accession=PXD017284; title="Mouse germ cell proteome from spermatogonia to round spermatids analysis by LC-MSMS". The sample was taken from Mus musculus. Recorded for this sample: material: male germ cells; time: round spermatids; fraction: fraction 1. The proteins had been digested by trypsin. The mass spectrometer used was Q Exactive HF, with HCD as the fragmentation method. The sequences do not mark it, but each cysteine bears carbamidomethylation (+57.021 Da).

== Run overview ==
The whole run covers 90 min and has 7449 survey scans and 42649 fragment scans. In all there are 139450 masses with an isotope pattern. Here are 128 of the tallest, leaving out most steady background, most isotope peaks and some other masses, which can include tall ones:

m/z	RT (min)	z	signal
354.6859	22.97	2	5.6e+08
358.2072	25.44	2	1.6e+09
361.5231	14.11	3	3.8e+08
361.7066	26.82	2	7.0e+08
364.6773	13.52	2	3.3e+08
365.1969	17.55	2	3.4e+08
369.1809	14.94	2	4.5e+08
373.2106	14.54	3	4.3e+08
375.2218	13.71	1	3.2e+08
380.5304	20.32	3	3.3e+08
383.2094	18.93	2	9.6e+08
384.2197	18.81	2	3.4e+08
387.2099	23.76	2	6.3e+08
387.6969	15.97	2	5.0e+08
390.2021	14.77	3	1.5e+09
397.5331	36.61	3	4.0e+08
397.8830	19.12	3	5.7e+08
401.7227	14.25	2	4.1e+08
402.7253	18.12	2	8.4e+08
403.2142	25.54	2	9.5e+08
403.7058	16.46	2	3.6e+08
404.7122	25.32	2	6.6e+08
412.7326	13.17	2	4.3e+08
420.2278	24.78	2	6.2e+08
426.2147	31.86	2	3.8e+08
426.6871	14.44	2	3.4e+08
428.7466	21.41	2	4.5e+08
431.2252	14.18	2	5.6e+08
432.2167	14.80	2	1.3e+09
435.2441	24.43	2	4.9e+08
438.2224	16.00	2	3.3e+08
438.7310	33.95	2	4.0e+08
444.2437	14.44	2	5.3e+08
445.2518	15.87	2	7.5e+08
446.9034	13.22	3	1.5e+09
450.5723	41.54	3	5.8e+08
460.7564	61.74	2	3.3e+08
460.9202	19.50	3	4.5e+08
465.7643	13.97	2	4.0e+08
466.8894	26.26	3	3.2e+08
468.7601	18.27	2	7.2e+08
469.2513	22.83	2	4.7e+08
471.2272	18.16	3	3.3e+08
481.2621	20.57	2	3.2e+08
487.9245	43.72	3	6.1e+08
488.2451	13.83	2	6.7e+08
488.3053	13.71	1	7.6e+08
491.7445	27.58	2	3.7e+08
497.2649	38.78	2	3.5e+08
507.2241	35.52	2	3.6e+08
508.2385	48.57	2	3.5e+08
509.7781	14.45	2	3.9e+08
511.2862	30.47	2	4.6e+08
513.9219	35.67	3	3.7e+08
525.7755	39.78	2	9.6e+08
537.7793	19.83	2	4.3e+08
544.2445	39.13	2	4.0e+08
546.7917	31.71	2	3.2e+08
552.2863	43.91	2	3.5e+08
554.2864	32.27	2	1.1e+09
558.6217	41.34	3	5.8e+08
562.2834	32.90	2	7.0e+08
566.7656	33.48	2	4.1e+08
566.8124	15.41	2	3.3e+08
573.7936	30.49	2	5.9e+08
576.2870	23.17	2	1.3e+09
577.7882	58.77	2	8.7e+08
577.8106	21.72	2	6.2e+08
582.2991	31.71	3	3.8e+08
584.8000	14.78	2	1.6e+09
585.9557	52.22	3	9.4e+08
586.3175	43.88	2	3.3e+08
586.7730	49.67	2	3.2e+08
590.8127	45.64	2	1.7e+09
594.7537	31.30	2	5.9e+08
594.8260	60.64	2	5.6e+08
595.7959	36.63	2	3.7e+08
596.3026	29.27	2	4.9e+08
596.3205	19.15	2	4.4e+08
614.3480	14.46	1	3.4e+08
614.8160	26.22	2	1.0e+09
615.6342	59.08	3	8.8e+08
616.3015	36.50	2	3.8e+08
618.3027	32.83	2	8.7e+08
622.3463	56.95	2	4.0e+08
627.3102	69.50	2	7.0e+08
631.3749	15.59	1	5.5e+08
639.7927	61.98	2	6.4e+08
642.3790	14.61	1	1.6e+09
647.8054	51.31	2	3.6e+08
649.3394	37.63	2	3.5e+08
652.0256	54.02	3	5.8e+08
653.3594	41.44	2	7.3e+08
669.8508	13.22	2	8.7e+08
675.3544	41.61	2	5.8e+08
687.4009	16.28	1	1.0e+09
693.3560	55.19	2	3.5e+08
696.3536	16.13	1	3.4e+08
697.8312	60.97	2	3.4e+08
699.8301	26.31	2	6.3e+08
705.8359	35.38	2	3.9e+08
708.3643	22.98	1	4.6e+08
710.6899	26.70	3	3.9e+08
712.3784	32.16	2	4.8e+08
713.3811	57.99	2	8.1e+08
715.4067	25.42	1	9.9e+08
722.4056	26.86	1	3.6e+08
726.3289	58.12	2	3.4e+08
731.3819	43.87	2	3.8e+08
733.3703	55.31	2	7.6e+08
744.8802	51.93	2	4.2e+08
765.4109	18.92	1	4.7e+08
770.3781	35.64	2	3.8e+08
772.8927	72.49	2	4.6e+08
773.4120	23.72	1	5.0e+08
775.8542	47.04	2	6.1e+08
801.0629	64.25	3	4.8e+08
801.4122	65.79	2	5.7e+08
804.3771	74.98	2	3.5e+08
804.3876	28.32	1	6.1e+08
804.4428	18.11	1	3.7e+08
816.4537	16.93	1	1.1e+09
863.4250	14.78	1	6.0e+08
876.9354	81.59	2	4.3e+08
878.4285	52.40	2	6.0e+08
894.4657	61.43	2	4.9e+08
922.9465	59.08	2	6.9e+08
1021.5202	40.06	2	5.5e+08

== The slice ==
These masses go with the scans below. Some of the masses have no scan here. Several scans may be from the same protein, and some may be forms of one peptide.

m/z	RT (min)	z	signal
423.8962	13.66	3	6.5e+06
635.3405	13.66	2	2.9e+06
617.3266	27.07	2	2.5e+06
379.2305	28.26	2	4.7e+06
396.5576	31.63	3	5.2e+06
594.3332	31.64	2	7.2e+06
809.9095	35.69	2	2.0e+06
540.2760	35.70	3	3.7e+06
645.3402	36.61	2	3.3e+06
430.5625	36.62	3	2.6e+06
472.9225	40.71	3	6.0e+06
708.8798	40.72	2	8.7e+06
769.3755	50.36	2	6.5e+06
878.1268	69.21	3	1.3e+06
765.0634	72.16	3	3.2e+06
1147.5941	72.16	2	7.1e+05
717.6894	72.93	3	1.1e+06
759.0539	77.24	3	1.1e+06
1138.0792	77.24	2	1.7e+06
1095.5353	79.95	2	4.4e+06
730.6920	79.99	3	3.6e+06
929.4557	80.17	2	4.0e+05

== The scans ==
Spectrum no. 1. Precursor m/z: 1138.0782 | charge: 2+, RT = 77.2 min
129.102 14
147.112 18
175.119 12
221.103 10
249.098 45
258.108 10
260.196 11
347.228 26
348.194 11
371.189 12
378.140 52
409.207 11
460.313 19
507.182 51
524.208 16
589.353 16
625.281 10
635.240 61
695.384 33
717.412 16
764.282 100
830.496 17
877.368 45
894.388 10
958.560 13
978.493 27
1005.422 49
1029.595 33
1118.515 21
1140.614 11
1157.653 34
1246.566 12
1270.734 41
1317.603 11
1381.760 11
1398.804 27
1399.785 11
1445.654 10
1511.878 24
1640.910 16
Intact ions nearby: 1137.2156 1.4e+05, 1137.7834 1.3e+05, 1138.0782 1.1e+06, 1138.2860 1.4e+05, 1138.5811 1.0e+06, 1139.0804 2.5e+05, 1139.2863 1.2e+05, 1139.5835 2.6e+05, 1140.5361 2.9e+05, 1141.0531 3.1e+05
Shortlist:
1. (pyro)-QHEEQELQLQAQLQELSLK (very strong)
Fragment matches:
129.10	y1-H2O
147.11	y1
221.10	a2
249.10	b2
258.11	EQ internal
260.20	y2
347.23	y3
371.19	QEL internal
378.14	b3
460.31	y4
507.18	b4
524.21	HEEQ internal
589.35	y5
635.24	b5
717.41	y6
764.28	b6
830.50	y7
877.37	b7
958.56	y8
1005.42	b8
1029.60	y9
1118.52	b9
1140.61	y10-NH3
1157.65	y10
1246.57	b10
1270.73	y11
1317.60	b11
1381.76	y12-NH3
1398.80	y12
1445.65	b12
1511.88	y13
1640.91	y14

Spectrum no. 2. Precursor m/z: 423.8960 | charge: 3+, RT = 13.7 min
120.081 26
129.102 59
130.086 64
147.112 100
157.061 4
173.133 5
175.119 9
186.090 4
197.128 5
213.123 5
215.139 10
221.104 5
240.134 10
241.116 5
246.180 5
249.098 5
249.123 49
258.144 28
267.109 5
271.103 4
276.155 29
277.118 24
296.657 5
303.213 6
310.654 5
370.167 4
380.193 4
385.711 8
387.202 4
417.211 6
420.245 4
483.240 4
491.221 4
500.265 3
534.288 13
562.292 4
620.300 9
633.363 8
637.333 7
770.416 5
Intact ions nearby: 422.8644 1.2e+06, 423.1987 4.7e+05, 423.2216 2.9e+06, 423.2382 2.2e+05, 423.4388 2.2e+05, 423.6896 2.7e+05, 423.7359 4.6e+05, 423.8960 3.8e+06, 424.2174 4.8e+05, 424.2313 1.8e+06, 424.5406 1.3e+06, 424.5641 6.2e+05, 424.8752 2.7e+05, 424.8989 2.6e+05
Shortlist:
1. KELEHVNSSVK (very strong)
Fragment matches:
129.10	y1-H2O
130.09	y1-NH3
147.11	y1
240.13	b2-H2O
241.12	b2-NH3
246.18	y2
249.10	EH-H2O internal
258.14	b2
267.11	EH internal
310.65	b5-NH3++
380.19	LEH internal
385.71	y7++
417.21	b7-NH3++
420.25	y4
483.24	b4-NH3
500.27	b4
534.29	y5
562.29	b10++
620.30	b5-NH3
633.36	y6
637.33	b5
770.42	y7

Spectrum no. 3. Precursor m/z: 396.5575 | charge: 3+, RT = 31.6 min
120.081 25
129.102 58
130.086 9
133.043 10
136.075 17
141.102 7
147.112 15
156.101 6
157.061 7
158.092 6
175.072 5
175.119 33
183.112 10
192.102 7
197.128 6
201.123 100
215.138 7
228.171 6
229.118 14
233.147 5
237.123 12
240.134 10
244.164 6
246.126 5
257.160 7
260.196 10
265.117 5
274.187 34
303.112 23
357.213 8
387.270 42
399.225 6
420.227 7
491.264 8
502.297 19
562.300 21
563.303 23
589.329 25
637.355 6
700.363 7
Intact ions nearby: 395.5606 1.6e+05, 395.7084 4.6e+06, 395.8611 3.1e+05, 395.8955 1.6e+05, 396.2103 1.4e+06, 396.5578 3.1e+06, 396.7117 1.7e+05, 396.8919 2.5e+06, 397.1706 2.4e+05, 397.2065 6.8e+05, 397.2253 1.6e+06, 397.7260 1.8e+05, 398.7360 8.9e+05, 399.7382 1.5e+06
Shortlist:
1. VKELESDLVR (very strong)
Fragment matches:
158.09	y1-NH3
175.12	y1
228.17	b2
257.16	y2-NH3
274.19	y2
357.21	b3
387.27	y3
502.30	y4
589.33	y5
700.36	y6-H2O

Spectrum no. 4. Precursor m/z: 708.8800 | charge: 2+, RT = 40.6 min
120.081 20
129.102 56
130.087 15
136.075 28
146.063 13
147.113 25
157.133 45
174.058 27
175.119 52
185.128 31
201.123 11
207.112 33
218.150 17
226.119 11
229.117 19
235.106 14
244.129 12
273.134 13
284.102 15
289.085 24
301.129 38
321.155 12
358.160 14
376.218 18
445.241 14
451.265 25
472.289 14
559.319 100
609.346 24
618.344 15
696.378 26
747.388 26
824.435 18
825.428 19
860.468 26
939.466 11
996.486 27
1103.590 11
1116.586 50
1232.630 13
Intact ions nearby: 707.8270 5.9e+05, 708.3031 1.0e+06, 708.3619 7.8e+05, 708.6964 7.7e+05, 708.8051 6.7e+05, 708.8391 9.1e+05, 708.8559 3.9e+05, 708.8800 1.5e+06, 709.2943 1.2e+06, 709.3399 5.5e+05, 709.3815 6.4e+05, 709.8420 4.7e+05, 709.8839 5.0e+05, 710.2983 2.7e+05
Shortlist:
1. ALEDKLELESAAK (very strong)
Fragment matches:
129.10	y1-H2O
130.09	y1-NH3
147.11	y1
157.13	a2
185.13	b2
201.12	y2-NH3
218.15	y2
358.16	LED internal
376.22	y4
618.34	y6
747.39	y7
860.47	y8
1103.59	y10
1232.63	y11

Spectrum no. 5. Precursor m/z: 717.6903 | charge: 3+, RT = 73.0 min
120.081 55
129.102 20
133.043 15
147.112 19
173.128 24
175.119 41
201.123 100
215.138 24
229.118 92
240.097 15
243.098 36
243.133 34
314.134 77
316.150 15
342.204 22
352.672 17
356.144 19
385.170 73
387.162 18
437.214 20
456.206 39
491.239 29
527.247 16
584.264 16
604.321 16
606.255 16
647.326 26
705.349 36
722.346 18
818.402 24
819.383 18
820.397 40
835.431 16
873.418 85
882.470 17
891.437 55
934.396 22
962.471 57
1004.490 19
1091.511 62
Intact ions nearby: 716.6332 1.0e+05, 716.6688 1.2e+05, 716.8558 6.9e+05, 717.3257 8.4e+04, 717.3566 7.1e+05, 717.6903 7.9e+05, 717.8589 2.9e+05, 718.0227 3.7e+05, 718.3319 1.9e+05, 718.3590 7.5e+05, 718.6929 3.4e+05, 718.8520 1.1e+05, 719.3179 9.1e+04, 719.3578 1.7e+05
Shortlist:
1. QLEDHVLIGCLPEELEEK (strong)
Fragment matches:
129.10	y1-H2O
133.04	imm. C(cam)
147.11	y1
352.67	b6-H2O++
437.21	y7++
606.26	b5-NH3
647.33	y5
722.35	b6
818.40	b7-NH3
835.43	b7
873.42	y7
Further peaks fit a co-eluting peptide: DLIEAADTIGQMR (2+), giving y1 175.12, b2 229.12, b3 342.20, y4 491.24, y5 604.32, y7 820.40, y8 891.44, y9 962.47, y10 1091.51

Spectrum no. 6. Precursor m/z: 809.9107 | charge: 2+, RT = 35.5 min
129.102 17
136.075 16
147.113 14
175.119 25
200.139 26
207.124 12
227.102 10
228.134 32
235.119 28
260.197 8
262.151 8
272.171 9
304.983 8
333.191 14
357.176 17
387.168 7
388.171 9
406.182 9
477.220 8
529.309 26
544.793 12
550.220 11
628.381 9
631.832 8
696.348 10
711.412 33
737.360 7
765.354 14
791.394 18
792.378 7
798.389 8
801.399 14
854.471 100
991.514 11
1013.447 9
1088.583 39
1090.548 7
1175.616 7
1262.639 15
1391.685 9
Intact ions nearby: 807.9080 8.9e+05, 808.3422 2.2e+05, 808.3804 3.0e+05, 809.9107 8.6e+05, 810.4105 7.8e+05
Shortlist:
1. NLESSPHPEVPAVSR (very strong)
Fragment matches:
175.12	y1
200.14	a2
207.12	PH-CO internal
227.10	PE internal
228.13	b2
235.12	PH internal
262.15	y2
357.18	b3
529.31	y5
544.79	y10++
628.38	y6
631.83	y12++
696.35	y13++
737.36	a7
765.35	b7
801.40	precursor-NH3++
854.47	y8
1088.58	y10
1175.62	y11
1262.64	y12
1391.69	y13

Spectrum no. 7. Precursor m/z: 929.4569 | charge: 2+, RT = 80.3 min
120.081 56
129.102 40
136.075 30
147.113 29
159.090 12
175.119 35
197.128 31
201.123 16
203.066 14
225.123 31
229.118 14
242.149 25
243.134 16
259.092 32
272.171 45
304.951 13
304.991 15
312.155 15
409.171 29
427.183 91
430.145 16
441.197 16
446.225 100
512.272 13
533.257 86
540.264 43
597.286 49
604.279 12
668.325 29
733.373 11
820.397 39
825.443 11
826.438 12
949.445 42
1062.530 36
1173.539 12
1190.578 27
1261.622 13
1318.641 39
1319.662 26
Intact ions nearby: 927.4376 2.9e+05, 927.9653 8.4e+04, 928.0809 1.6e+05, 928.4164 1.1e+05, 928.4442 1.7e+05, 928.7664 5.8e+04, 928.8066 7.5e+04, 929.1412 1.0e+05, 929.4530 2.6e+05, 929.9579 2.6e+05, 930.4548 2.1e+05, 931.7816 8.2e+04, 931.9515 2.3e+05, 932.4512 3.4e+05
Shortlist:
1. (pyro)-QLSDLGAQLESSISPSDK (very strong)
Fragment matches:
129.10	y1-H2O
147.11	y1
197.13	a2
201.12	LS internal
203.07	SD internal
225.12	b2
229.12	DL internal
242.15	QL internal
243.13	LE internal
312.16	b3
409.17	b4-H2O
427.18	b4
446.23	y4
512.27	a5
533.26	y5
540.26	b5
597.29	b6
668.33	b7
733.37	y7
820.40	y8
949.45	y9
1062.53	y10
1190.58	y11
1261.62	y12
1318.64	y13

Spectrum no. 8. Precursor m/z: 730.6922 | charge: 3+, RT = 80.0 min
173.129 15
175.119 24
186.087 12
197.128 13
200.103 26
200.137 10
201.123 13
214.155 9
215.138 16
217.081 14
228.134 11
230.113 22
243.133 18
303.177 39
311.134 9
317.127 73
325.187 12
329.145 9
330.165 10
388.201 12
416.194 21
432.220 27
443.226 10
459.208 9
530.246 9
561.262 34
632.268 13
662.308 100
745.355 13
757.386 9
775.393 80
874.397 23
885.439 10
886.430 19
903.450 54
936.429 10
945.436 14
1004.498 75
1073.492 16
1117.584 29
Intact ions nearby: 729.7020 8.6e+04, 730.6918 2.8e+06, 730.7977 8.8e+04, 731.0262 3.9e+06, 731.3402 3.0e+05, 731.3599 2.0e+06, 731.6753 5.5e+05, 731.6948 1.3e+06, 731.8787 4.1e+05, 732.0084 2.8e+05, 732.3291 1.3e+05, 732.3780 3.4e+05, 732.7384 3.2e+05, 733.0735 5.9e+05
Shortlist:
1. MGQVSELEAQLTQLTEEQR (very strong)
Fragment matches:
175.12	y1
186.09	GQ internal
197.13	LT-H2O internal
200.10	AQ internal
200.14	QV-CO internal
215.14	LT internal
217.08	SE internal
228.13	QV internal
230.11	TQ internal
243.13	EL internal
303.18	y2
311.13	EAQ-H2O internal
317.13	b3
329.15	EAQ internal
330.17	SEL internal
388.20	y6++
416.19	b4
432.22	y3
443.23	y7-H2O++
459.21	SELE internal
561.26	y4
632.27	b6
662.31	y5
745.36	b7
757.39	y6-H2O
775.39	y6
874.40	b8
885.44	y7-H2O
886.43	y7-NH3
903.45	y7
945.44	b9
1004.50	y8
1073.49	b10
1117.58	y9

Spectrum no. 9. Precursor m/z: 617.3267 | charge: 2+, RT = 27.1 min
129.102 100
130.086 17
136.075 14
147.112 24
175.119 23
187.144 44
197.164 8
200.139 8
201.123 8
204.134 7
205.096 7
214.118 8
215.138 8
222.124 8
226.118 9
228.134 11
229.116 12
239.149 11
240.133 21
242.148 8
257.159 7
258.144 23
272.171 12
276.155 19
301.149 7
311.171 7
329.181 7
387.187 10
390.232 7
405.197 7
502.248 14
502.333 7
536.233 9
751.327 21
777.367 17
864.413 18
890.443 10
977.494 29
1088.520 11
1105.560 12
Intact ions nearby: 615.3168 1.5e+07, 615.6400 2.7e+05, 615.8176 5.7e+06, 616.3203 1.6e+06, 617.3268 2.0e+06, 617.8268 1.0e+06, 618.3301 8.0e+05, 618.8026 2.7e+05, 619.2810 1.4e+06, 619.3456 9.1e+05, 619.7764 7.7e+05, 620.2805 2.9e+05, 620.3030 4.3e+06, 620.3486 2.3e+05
Shortlist:
1. KQLLSQMEEK (very strong)
Fragment matches:
129.10	y1-H2O
130.09	y1-NH3
147.11	y1
239.15	b2-H2O
240.13	b2-NH3
257.16	b2
258.14	y2-H2O
276.16	y2
311.17	LSQ-H2O internal
329.18	LSQ internal
387.19	y3-H2O
405.20	y3
536.23	y4
751.33	y6
864.41	y7
977.49	y8
1088.52	y9-NH3
1105.56	y9

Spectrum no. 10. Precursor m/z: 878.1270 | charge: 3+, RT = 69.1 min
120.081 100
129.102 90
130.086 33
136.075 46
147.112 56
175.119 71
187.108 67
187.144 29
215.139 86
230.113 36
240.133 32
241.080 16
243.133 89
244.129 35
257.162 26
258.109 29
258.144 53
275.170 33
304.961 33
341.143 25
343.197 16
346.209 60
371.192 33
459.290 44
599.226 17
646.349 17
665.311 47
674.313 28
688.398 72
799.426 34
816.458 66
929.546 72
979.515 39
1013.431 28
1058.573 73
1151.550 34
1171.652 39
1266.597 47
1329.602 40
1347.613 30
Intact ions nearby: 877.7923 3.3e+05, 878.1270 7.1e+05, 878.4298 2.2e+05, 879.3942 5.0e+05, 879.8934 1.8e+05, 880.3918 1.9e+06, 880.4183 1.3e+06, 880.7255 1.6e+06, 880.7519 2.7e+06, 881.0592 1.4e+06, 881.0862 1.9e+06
Shortlist:
1. LEQEESTKDSVTILELQTQLAQK isolated at M+1 (very strong)
Fragment matches:
129.10	y1-H2O
130.09	y1-NH3
147.11	y1
187.11	SV internal
215.14	a2
230.11	QT internal
243.13	b2
244.13	KD internal
257.16	y2-H2O
258.11	EQ internal
258.14	y2-NH3
275.17	y2
343.20	a3
346.21	y3
371.19	b3
459.29	y4
665.31	b12-H2O++
674.31	b12++
688.40	y6
799.43	y7-NH3
816.46	y7
929.55	y8
1058.57	y9
1171.65	y10
1329.60	b12-H2O
1347.61	b12

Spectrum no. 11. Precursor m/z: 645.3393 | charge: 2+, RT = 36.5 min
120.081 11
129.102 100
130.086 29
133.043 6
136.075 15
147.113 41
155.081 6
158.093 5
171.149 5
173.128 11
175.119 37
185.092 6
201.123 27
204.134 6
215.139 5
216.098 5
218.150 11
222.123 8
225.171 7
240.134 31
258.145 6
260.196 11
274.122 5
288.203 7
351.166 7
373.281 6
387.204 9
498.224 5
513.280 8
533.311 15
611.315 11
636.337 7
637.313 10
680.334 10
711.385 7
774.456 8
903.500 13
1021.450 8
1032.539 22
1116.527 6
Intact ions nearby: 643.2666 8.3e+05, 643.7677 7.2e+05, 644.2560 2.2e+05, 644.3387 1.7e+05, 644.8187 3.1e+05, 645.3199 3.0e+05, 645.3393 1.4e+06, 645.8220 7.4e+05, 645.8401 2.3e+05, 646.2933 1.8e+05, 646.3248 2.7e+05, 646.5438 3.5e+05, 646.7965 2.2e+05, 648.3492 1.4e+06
Shortlist:
1. EKEEQICLLK (very strong)
Fragment matches:
129.10	y1-H2O
130.09	y1-NH3
133.04	imm. C(cam)
147.11	y1
240.13	b2-H2O
258.15	b2
260.20	y2
373.28	y3
387.20	ICL internal
498.22	b4-H2O
533.31	y4
636.34	precursor-H2O++
774.46	y6
903.50	y7
1032.54	y8

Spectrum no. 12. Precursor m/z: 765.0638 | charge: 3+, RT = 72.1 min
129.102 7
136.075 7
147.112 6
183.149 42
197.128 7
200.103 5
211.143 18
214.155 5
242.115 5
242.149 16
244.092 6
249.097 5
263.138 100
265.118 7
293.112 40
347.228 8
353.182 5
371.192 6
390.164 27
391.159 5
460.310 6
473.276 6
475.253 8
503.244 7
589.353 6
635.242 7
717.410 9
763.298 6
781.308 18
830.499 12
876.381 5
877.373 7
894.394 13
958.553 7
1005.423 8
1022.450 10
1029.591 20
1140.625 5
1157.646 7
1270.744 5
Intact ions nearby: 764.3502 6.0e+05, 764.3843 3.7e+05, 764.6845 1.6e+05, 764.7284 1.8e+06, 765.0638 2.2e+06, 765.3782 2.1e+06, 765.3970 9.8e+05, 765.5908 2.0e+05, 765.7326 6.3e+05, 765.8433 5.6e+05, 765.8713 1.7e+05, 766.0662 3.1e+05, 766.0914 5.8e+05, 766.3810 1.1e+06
Shortlist:
1. QHEEQELQLQAQLQELSLK isolated at M+1 (very strong)
Fragment matches:
129.10	y1-H2O
147.11	y1
249.10	b2-NH3
347.23	y3
353.18	QEL-H2O internal
371.19	QEL internal
391.16	b6++
460.31	y4
589.35	y5
635.24	b5-NH3
717.41	y6
763.30	b6-H2O
781.31	b6
830.50	y7
876.38	b7-H2O
877.37	b7-NH3
894.39	b7
958.55	y8
1005.42	b8-NH3
1022.45	b8
1029.59	y9
1140.63	y10-NH3
1157.65	y10

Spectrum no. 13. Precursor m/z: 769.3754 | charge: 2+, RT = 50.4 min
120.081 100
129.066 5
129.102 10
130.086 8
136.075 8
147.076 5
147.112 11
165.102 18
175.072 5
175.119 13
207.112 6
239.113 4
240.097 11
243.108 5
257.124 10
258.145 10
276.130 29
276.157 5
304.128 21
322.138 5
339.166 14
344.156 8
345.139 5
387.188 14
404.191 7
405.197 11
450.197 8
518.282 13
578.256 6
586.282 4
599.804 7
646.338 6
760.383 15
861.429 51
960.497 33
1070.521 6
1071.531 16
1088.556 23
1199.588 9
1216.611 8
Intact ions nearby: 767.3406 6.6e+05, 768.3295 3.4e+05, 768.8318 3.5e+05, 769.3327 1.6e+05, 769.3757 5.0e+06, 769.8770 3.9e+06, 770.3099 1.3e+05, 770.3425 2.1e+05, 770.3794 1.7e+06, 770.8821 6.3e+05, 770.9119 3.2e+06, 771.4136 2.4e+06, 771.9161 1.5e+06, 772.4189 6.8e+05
Shortlist:
1. SSFQQVTNQLEEK (very strong)
Fragment matches:
120.08	imm. F
129.10	y1-H2O
130.09	y1-NH3
147.08	a2
147.11	y1
175.07	b2
243.11	NQ internal
257.12	QQ internal
258.15	y2-H2O
276.16	y2
304.13	b3-H2O
322.14	b3
344.16	TNQ internal
387.19	y3-H2O
404.19	FQQ internal
405.20	y3
450.20	b4
518.28	y4
578.26	b5
599.80	y10-H2O++
646.34	y5
760.38	y6
861.43	y7
960.50	y8
1071.53	y9-NH3
1088.56	y9
1199.59	y10-NH3
1216.61	y10

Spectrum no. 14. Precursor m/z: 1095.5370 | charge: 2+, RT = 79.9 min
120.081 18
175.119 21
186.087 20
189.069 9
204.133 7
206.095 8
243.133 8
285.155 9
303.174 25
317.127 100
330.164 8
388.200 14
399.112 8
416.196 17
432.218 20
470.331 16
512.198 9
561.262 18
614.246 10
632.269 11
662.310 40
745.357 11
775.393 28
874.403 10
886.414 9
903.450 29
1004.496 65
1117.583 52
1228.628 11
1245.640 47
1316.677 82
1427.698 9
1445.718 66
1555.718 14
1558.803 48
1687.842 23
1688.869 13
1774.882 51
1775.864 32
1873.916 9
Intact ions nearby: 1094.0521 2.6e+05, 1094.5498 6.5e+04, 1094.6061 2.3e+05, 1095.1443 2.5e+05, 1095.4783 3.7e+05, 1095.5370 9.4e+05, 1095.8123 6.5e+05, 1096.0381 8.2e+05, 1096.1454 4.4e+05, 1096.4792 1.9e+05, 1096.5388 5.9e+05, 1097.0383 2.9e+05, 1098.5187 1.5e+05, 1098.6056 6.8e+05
The same neutral mass as scan 8, in a different charge state and at about the same time. Recurring here: that scan's y2, y3, y4, y5, y6, y7, y8 and y9.
Shortlist:
1. MGQVSELEAQLTQLTEEQR (very strong)
Fragment matches:
175.12	y1
186.09	GQ internal
189.07	b2
243.13	EL internal
285.16	GQV internal
303.17	y2
317.13	b3
330.16	SEL internal
388.20	a4
416.20	b4
432.22	y3
561.26	y4
632.27	b6
662.31	y5
745.36	b7
775.39	y6
874.40	b8
903.45	y7
1004.50	y8
1117.58	y9
1245.64	y10
1316.68	y11
1427.70	y12-H2O
1445.72	y12
1558.80	y13
1687.84	y14
1774.88	y15

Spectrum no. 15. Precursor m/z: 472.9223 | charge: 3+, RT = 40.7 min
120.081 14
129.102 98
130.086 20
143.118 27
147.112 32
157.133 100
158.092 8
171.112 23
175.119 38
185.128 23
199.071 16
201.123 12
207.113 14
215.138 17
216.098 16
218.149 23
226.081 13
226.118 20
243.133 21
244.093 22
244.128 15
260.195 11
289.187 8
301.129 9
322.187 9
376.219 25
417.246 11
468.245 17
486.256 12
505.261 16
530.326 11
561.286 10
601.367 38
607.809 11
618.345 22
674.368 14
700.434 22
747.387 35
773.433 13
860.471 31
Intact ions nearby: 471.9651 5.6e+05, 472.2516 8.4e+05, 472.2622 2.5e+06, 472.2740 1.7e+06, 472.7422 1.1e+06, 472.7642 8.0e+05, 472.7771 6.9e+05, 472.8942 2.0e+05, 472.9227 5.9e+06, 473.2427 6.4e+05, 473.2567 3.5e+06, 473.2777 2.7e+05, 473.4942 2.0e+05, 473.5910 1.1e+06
The same neutral mass as scan 4, at another charge and at about the same time. The peaks in common include that scan's b2, y1, y2, y4, y6, y7 and y8.
Shortlist:
1. ALEDKLELESAAK (very strong)
Fragment matches:
129.10	y1-H2O
130.09	y1-NH3
147.11	y1
157.13	a2
185.13	b2
201.12	y2-NH3
215.14	LE-CO internal
218.15	y2
243.13	LE internal
244.13	y5-H2O++
289.19	y3
376.22	y4
486.26	LEDK internal
505.26	y5
618.35	y6
747.39	y7
860.47	y8
Further peaks fit a co-eluting peptide: NEVALLER (2+), giving y1 175.12, b2 244.09, y3 417.25, y4 530.33, y5 601.37, y6 700.43

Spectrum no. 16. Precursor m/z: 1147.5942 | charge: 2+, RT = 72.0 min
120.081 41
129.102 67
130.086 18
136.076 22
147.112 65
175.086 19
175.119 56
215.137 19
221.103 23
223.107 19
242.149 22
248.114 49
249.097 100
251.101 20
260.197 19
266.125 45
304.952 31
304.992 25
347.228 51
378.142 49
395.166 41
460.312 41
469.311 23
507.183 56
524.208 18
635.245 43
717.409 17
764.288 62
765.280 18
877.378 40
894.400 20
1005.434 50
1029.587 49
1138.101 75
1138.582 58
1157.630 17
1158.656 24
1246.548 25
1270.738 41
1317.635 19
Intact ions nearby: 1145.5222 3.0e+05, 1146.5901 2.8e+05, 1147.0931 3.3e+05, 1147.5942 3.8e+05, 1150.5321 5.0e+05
Shortlist:
1. QHEEQELQLQAQLQELSLK isolated at M+2 (very strong)
Fragment matches:
129.10	y1-H2O
130.09	y1-NH3
147.11	y1
242.15	LQ internal
248.11	b2-H2O
249.10	b2-NH3
260.20	y2
266.13	b2
347.23	y3
378.14	b3-NH3
395.17	b3
460.31	y4
507.18	b4-NH3
524.21	b4
635.25	b5-NH3
717.41	y6
764.29	b6-NH3
877.38	b7-NH3
894.40	b7
1005.43	b8-NH3
1029.59	y9
1138.10	precursor-NH3++
1157.63	y10
1246.55	b10-NH3
1270.74	y11

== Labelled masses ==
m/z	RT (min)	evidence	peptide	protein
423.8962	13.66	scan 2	KELEHVNSSVK	Golga4
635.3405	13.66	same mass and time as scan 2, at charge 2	KELEHVNSSVK	Golga4
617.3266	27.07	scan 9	KQLLSQMEEK	Golga4
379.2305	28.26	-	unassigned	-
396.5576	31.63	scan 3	VKELESDLVR	Golga4
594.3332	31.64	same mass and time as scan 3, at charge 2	VKELESDLVR	Golga4
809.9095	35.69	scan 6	NLESSPHPEVPAVSR	Golga4
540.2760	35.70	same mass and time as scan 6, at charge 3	NLESSPHPEVPAVSR	Golga4
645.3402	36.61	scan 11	EKEEQICLLK	Golga4
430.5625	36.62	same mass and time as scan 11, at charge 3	EKEEQICLLK	Golga4
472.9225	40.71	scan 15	ALEDKLELESAAK	Golga4
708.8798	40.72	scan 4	ALEDKLELESAAK	Golga4
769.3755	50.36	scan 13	SSFQQVTNQLEEK	Golga4
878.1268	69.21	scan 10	LEQEESTKDSVTILELQTQLAQK isolated at M+1	Golga4
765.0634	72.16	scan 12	QHEEQELQLQAQLQELSLK isolated at M+1	Golga4
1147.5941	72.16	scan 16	QHEEQELQLQAQLQELSLK isolated at M+2	Golga4
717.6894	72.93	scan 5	QLEDHVLIGCLPEELEEK	Golga4
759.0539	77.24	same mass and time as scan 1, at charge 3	(pyro)-QHEEQELQLQAQLQELSLK	Golga4
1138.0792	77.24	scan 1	(pyro)-QHEEQELQLQAQLQELSLK	Golga4
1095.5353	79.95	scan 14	MGQVSELEAQLTQLTEEQR	Golga4
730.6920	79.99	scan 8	MGQVSELEAQLTQLTEEQR	Golga4
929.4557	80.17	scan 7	(pyro)-QLSDLGAQLESSISPSDK	Golga4

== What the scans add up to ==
- Scans 1, 2, 3, 4, 5, 6, 7, 8, 9, 10, 11, 12, 13, 14, 15 and 16: 12 peptides of Golgin subfamily A member 4 (Golga4, Q91VW5). These scans cover residues 1283-1301, 1305-1317, 1390-1407, 1417-1435, 1491-1500, 1621-1631, 1639-1651, 1667-1676, 1711-1725, 1800-1817, 1867-1876 and 2103-2125 of its 2238 residues.